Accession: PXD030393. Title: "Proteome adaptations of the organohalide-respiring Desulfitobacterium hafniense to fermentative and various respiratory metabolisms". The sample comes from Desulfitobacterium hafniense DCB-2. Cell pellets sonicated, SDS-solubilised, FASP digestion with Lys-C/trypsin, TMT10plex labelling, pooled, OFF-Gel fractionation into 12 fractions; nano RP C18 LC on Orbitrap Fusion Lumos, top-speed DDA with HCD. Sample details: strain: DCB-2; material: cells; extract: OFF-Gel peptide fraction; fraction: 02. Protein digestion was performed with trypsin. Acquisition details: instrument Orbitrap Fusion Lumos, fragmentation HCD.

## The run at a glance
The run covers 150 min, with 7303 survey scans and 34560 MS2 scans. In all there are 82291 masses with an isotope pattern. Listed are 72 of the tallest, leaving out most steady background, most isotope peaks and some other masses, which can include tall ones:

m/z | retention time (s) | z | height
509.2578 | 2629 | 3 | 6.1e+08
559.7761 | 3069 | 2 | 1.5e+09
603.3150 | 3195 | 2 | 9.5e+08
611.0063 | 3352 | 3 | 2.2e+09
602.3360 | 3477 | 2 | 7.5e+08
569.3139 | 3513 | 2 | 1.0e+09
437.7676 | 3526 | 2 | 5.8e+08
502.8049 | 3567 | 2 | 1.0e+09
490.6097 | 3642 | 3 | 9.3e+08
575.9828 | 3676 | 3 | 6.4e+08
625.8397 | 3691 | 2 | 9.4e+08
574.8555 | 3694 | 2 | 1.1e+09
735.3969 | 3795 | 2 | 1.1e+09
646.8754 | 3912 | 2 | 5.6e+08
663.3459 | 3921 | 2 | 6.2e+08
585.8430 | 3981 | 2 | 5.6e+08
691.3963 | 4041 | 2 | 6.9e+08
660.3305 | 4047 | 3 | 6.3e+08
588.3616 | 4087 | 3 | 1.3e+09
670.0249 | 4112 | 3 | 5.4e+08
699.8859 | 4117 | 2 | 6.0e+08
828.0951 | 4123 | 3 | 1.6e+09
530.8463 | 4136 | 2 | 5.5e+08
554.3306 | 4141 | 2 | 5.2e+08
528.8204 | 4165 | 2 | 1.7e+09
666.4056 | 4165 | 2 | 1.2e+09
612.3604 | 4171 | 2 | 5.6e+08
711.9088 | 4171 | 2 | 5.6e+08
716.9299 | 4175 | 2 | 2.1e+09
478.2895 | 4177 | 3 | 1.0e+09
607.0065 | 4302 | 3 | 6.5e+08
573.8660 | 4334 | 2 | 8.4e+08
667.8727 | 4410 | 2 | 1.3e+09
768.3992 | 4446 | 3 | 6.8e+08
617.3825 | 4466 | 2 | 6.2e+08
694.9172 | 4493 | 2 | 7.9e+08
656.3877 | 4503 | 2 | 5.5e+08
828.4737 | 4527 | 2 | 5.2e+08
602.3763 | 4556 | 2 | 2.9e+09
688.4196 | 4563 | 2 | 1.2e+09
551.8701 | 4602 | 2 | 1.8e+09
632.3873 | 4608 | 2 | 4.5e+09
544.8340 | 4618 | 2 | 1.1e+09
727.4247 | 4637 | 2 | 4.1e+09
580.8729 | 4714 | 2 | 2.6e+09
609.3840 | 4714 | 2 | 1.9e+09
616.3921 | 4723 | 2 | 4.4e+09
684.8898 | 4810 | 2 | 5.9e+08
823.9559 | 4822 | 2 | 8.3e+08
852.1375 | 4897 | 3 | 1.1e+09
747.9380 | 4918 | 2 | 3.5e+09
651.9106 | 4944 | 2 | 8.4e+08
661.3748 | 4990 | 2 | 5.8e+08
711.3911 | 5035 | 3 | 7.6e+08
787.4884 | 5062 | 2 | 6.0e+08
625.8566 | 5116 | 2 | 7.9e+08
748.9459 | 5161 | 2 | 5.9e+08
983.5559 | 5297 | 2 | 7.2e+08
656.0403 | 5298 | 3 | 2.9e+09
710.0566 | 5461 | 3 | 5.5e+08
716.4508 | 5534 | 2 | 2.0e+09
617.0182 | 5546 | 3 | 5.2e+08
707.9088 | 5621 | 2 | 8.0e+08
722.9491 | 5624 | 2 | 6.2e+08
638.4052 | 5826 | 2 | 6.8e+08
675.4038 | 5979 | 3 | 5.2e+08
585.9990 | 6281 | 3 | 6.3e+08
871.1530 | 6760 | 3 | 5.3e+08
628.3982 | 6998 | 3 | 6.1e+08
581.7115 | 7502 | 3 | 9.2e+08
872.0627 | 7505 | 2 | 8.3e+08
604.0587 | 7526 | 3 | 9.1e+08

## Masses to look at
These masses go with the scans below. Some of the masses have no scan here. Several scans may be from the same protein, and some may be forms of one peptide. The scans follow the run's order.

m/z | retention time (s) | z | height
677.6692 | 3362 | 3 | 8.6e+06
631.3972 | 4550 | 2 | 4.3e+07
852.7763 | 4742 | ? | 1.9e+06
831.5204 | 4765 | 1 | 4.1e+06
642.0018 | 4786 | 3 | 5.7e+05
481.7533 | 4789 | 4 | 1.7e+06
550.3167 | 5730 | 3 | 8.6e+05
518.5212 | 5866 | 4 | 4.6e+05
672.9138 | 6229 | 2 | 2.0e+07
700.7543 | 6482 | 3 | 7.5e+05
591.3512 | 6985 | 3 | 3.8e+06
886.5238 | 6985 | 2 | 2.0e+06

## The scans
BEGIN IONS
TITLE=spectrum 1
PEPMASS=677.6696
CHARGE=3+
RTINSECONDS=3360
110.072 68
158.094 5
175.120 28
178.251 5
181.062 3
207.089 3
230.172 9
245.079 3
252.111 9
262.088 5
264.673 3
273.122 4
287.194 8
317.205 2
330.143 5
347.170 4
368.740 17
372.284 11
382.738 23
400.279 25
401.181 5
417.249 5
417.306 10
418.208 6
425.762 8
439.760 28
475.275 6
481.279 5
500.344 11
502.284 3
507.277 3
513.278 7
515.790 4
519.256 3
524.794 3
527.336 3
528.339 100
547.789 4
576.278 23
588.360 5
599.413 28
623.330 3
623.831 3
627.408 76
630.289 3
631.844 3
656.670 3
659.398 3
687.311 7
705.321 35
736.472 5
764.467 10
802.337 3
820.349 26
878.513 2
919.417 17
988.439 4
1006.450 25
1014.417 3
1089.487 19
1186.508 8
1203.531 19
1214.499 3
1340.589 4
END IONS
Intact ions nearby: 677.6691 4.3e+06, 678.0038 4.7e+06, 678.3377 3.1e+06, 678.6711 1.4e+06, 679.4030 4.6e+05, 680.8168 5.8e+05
Sequence: [TMT6plex]-GIQVHNM[Oxidation]SVDEGTAGDR 0.99
Protein: Selenocysteine-specific elongation factor (Dhaf_4266, B8FUK1)
Explained peaks:
110.072 immonium H
158.094 y1-NH3
175.120 y1
230.172 cleaved tag
245.079 internal-DE
252.111 internal-HN
262.088 internal-NM[Oxidation]
273.122 y2-NH3
287.194 b1
330.143 y3-NH3
347.170 y3
372.284 a2
382.738 b5(2+)
400.279 b2
401.181 y4-NH3
418.208 y4
439.760 b6(2+)
500.344 a3
513.278 b7(2+)
519.256 y5
528.339 b3
547.789 b8-H2O(2+)
576.278 y6
599.413 a4
627.408 b4
687.311 y7-H2O
705.321 y7
736.472 a5
764.467 b5
802.337 y8-H2O
820.349 y8
878.513 b6
919.417 y9
988.439 y10-H2O
1006.450 y10
1089.487 y11-CH4SO
1203.531 y12-CH4SO
1340.589 y13-CH4SO

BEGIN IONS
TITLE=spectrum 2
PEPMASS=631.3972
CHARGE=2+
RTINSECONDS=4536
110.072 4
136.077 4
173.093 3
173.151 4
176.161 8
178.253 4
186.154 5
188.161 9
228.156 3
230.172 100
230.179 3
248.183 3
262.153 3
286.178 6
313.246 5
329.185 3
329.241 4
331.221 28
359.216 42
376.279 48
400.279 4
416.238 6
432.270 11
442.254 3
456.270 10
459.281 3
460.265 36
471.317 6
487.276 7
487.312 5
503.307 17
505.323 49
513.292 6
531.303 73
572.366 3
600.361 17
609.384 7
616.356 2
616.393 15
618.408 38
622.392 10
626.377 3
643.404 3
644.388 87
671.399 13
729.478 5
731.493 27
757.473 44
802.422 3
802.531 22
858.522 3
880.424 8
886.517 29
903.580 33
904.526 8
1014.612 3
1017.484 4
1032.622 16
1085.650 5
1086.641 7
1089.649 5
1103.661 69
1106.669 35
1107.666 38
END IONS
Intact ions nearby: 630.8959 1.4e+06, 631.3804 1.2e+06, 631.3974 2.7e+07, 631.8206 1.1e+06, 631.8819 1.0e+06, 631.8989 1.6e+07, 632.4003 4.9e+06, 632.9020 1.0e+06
Sequence: [TMT6plex]-ETALIEK[TMT6plex] 0.99
Protein: Selenocysteine-specific elongation factor (Dhaf_4266, B8FUK1)
Explained peaks:
173.093 internal-TA
230.172 cleaved tag
286.178 internal-TAL
331.221 a1
359.216 b1
376.279 y1
432.270 a2
442.254 b2-H2O
460.265 b2
487.312 y2-H2O
503.307 a3
505.323 y2
513.292 b3-H2O
531.303 b3
616.393 a4
618.408 y3
622.392 precursor-H2O(2+)
626.377 b4-H2O
644.388 b4
729.478 a5
731.493 y4
757.473 b5
802.531 y5
858.522 a6
886.517 b6
903.580 y6

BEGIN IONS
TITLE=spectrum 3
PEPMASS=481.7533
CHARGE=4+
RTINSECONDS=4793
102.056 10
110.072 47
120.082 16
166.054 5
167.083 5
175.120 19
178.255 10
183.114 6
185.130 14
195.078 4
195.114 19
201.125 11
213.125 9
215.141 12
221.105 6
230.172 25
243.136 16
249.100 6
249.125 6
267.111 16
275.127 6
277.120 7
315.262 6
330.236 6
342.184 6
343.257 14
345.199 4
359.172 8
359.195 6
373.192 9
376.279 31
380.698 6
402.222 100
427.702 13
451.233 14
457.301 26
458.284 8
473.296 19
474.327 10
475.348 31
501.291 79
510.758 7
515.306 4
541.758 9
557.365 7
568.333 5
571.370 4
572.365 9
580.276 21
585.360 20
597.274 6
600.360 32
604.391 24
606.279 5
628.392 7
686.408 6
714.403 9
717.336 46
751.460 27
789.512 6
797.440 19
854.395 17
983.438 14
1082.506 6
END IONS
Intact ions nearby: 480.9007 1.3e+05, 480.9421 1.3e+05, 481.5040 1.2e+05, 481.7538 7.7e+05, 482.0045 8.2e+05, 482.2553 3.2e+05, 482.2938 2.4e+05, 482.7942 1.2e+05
Sequence: [TMT6plex]-GDVVLEVEHHEFER 0.99
Protein: Pyruvate, phosphate dikinase (Dhaf_4251, B8FUI7)
Explained peaks:
102.056 immonium E
110.072 immonium H
120.082 immonium F
175.120 y1
215.141 internal-LE-CO
230.172 cleaved tag
243.136 internal-LE
249.100 internal-EH-H2O
249.125 internal-EF-CO
267.111 internal-EH
275.127 internal-HH
277.120 internal-EF
359.172 y5(2+)
402.222 b2
427.702 y6(2+)
451.233 y3
473.296 a3
501.291 b3
541.758 y8(2+)
572.365 a4
580.276 y4
597.274 y9-H2O(2+)
600.360 b4
606.279 y9(2+)
717.336 y5
854.395 y6
983.438 y7
1082.506 y8

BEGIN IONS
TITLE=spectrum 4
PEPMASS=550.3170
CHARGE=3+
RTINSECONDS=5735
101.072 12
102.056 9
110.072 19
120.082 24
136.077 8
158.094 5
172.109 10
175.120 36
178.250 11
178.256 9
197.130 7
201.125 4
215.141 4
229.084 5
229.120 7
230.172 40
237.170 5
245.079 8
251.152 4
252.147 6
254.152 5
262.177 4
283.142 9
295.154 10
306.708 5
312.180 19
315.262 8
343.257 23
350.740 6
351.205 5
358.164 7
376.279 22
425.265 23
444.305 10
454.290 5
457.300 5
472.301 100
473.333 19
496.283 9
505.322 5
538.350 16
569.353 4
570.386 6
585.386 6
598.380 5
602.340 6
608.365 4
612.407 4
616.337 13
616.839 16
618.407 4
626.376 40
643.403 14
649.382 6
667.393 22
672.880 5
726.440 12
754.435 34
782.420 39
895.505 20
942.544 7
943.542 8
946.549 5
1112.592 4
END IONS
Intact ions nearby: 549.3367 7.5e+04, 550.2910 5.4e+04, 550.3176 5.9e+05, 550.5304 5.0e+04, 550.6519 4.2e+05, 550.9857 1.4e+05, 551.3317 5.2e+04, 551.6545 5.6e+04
Sequence: [TMT6plex]-IEPGQLDQ[Deamidated]LLHR 0.99
Protein: Pyruvate, phosphate dikinase (Dhaf_4251, B8FUI7)
Explained peaks:
101.072 immonium Q
102.056 immonium E
110.072 immonium H
158.094 y1-NH3
175.120 y1
201.125 internal-LD-CO
229.120 internal-LD
230.172 cleaved tag
245.079 internal-DQ[Deamidated]
251.152 internal-LH
283.142 internal-PGQ
295.154 y2-NH3
312.180 y2
315.262 a1
343.257 b1
358.164 internal-LDQ[Deamidated]
425.265 y3
444.305 a2
454.290 b2-H2O
472.301 b2
538.350 y4
569.353 b3
598.380 a4
608.365 b4-H2O
626.376 b4
667.393 y5
726.440 a5
754.435 b5
782.420 y6
895.505 y7

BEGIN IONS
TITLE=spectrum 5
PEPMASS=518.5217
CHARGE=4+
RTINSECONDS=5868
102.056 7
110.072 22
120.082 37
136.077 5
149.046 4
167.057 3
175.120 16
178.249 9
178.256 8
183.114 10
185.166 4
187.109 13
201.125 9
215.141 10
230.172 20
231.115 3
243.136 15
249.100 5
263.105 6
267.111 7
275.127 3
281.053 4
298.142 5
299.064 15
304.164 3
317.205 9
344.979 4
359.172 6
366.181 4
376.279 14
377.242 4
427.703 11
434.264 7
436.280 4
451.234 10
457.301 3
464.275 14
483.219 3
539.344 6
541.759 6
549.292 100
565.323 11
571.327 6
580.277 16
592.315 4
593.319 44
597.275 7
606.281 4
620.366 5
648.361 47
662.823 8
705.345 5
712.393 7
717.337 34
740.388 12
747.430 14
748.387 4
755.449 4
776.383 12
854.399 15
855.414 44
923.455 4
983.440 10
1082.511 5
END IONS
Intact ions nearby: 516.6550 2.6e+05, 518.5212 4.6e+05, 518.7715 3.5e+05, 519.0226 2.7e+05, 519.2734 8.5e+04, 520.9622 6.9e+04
Against scan 3, this peptide measures about 147.07 Da heavier. The peaks in common include that scan's y5, y5(2+), y6, y6(2+), y7, y8, y8(2+) and y9(2+). Moved by the same mass: that scan's b2 to 549.292 (b3 here), b3 to 648.361 (b4 here), b4 to 747.430 (b5 here).
Sequence: [TMT6plex]-FGDVVLEVEHHEFER 0.99
Protein: Pyruvate, phosphate dikinase (Dhaf_4251, B8FUI7)
Explained peaks:
102.056 immonium E
110.072 immonium H
120.082 immonium F
175.120 y1
215.141 internal-LE-CO
230.172 cleaved tag
243.136 internal-LE
249.100 internal-EH-H2O
267.111 internal-EH
275.127 internal-HH
304.164 y2
359.172 y5(2+)
366.181 internal-VEH
377.242 b1
427.703 y6(2+)
434.264 b2
451.234 y3
483.219 y7-H2O(2+)
541.759 y8(2+)
549.292 b3
580.277 y4
597.275 y9-H2O(2+)
606.281 y9(2+)
620.366 a4
648.361 b4
662.823 y10(2+)
717.337 y5
747.430 b5
854.399 y6
983.440 y7
1082.511 y8

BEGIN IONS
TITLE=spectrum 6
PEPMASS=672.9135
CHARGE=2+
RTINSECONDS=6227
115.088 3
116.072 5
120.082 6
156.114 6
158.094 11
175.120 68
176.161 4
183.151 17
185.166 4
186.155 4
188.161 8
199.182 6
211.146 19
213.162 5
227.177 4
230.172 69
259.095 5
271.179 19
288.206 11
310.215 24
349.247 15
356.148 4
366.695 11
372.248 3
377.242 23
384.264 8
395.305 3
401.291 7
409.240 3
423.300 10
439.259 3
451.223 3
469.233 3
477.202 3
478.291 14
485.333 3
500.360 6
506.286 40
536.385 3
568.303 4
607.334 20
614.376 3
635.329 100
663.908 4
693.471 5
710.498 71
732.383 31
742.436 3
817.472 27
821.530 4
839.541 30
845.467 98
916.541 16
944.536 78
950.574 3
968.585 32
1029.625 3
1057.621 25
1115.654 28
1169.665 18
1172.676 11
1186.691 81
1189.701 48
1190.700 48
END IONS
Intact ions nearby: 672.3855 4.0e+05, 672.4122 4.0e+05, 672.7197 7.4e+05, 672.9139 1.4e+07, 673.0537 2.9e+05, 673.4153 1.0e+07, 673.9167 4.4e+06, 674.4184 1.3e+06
Sequence: [TMT6plex]-FEEPIVILR 0.99
Protein: Selenocysteine-specific elongation factor (Dhaf_4266, B8FUK1)
Explained peaks:
120.082 immonium F
158.094 y1-NH3
175.120 y1
183.151 internal-PI-CO
185.166 internal-IV-CO
199.182 internal-IL-CO
211.146 internal-PI
213.162 internal-IV
227.177 internal-IL
230.172 cleaved tag
259.095 internal-EE
271.179 y2-NH3
288.206 y2
310.215 internal-PIV
349.247 a1
356.148 internal-EEP
377.242 b1
384.264 y3-NH3
401.291 y3
423.300 internal-PIVI
439.259 internal-EPIV
469.233 internal-EEPI
478.291 a2
500.360 y4
506.286 b2
536.385 internal-PIVIL
607.334 a3
635.329 b3
663.908 precursor-H2O(2+)
693.471 y6-NH3
710.498 y6
732.383 b4
817.472 a5
821.530 y7-H2O
839.541 y7
845.467 b5
916.541 a6
944.536 b6
950.574 y8-H2O
968.585 y8
1029.625 a7
1057.621 b7

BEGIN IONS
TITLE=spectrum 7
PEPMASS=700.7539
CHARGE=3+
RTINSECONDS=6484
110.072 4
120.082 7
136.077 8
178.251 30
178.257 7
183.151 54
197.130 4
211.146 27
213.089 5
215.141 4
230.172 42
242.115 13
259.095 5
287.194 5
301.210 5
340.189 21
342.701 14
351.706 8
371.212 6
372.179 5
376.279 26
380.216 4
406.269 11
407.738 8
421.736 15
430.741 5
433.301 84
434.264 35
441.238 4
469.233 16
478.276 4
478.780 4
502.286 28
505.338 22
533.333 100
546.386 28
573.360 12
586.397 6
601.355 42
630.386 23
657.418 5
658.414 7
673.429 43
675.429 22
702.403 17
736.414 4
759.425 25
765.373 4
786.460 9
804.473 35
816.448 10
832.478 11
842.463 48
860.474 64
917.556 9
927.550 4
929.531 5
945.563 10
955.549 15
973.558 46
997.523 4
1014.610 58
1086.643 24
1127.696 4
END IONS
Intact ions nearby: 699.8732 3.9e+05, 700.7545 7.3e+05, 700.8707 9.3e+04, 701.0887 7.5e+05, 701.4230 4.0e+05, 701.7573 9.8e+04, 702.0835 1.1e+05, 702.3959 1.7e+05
Sequence: [TMT6plex]-ASNVTGTLLPIEEIGK[TMT6plex] 0.99
Protein: cysteine desulfurase (Dhaf_1219, B8G161)
Explained peaks:
183.151 internal-LP-CO
197.130 internal-TL-H2O
211.146 internal-LP
215.141 internal-TL
230.172 cleaved tag
259.095 internal-EE
301.210 b1
340.189 internal-PIE
372.179 internal-IEE
376.279 y1
433.301 y2
469.233 internal-PIEE
502.286 b3
546.386 y3
573.360 a4
601.355 b4
657.418 y4-H2O
675.429 y4
702.403 b5
759.425 b6
786.460 y5-H2O
804.473 y5
832.478 a7
842.463 b7-H2O
860.474 b7
917.556 y6
945.563 a8
955.549 b8-H2O
973.558 b8
1014.610 y7
1086.643 b9
1127.696 y8

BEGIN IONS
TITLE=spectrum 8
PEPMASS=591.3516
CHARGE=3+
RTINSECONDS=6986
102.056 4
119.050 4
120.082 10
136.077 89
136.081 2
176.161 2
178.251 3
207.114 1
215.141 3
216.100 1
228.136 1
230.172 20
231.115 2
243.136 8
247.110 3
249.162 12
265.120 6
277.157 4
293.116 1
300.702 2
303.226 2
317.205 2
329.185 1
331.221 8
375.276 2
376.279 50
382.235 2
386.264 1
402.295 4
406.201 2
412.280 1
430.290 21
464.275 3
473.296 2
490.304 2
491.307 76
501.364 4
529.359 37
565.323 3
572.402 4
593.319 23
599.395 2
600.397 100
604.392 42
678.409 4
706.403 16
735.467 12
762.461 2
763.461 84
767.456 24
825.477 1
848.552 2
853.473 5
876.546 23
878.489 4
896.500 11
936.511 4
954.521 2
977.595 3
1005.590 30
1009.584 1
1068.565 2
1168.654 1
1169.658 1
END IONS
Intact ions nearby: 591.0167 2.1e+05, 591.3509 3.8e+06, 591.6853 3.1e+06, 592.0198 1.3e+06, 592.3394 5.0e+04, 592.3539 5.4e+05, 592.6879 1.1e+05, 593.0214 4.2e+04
Sequence: [TMT6plex]-TVVAYLEYLDK[TMT6plex] 0.99
Protein: Selenocysteine-specific elongation factor (Dhaf_4266, B8FUK1)
Explained peaks:
102.056 immonium E
136.077 immonium Y
215.141 internal-LE-CO
230.172 cleaved tag
243.136 internal-LE
249.162 internal-YL-CO
265.120 internal-EY-CO
277.157 internal-YL
293.116 internal-EY
303.226 a1
331.221 b1
376.279 y1
402.295 a2
406.201 internal-YLE
412.280 b2-H2O
430.290 b2
473.296 y2-H2O
491.307 y2
501.364 a3
529.359 b3
572.402 a4
600.397 b4
604.392 y3
735.467 a5
763.461 b5
767.456 y4
848.552 a6
876.546 b6
878.489 y5-H2O
896.500 y5
977.595 a7
1005.590 b7
1009.584 y6
1168.654 b8
1169.658 b8 iso1

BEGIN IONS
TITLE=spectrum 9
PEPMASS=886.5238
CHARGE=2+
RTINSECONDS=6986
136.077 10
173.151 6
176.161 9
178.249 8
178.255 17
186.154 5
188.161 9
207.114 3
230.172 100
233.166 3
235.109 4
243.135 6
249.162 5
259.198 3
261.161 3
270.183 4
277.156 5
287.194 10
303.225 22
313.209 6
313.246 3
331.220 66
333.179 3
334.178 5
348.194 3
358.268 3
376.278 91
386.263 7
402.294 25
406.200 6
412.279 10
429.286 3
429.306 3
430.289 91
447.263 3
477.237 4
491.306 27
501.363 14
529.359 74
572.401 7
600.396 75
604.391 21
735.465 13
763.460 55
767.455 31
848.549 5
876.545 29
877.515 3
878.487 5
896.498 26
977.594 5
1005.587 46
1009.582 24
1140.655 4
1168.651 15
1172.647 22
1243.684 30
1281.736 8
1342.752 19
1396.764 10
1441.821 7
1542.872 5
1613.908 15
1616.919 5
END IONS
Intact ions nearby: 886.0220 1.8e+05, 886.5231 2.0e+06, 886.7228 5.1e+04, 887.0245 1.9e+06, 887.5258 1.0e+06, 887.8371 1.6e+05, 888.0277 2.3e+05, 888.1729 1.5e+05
Same neutral mass as scan 8, at another charge and at about the same time. Shared peaks include scan 8's b7, b8, y1, y2, y3, y4, y5 and y6.
Sequence: [TMT6plex]-TVVAYLEYLDK[TMT6plex] 0.99
Protein: Selenocysteine-specific elongation factor (Dhaf_4266, B8FUK1)
Explained peaks:
136.077 immonium Y
207.114 internal-AY-CO
230.172 cleaved tag
235.109 internal-AY
243.135 internal-LE
249.162 internal-YL-CO
270.183 internal-VVA
277.156 internal-YL
303.225 a1
331.220 b1
334.178 internal-VAY
348.194 internal-AYL
358.268 y1-H2O
376.278 y1
402.294 a2
406.200 internal-YLE
412.279 b2-H2O
430.289 b2
447.263 internal-VAYL
477.237 internal-AYLE
491.306 y2
501.363 a3
529.359 b3
572.401 a4
600.396 b4
604.391 y3
735.465 a5
763.460 b5
767.455 y4
848.549 a6
876.545 b6
877.515 precursor-H2O(2+)
878.487 y5-H2O
896.498 y5
977.594 a7
1005.587 b7
1009.582 y6
1140.655 a8
1168.651 b8
1172.647 y7
1243.684 y8
1281.736 b9
1342.752 y9
1396.764 b10
1441.821 y10

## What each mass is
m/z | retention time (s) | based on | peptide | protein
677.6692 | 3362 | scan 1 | [TMT6plex]-GIQVHNM[Oxidation]SVDEGTAGDR | Selenocysteine-specific elongation factor (B8FUK1)
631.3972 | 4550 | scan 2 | [TMT6plex]-ETALIEK[TMT6plex] | Selenocysteine-specific elongation factor (B8FUK1)
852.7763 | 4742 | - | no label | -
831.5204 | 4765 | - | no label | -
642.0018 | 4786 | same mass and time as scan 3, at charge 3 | [TMT6plex]-GDVVLEVEHHEFER | Pyruvate, phosphate dikinase (B8FUI7)
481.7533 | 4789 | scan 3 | [TMT6plex]-GDVVLEVEHHEFER | Pyruvate, phosphate dikinase (B8FUI7)
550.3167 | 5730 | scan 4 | [TMT6plex]-IEPGQLDQ[Deamidated]LLHR | Pyruvate, phosphate dikinase (B8FUI7)
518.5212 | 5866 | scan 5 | [TMT6plex]-FGDVVLEVEHHEFER | Pyruvate, phosphate dikinase (B8FUI7)
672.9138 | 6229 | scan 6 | [TMT6plex]-FEEPIVILR | Selenocysteine-specific elongation factor (B8FUK1)
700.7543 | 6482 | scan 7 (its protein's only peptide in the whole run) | [TMT6plex]-ASNVTGTLLPIEEIGK[TMT6plex] | cysteine desulfurase (B8G161) (rests on one peptide)
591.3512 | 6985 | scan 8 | [TMT6plex]-TVVAYLEYLDK[TMT6plex] | Selenocysteine-specific elongation factor (B8FUK1)
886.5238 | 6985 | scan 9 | [TMT6plex]-TVVAYLEYLDK[TMT6plex] | Selenocysteine-specific elongation factor (B8FUK1)

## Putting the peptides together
- Scans 1, 2, 6, 8 and 9: 4 peptides of Selenocysteine-specific elongation factor (Dhaf_4266, B8FUK1). These scans cover residues 225-241, 324-332, 516-522 and 607-617 of its 634 residues.
- Scans 3, 4 and 5: 3 peptides of Pyruvate, phosphate dikinase (Dhaf_4251, B8FUI7). These scans cover residues 141-155 and 368-379 of its 882 residues.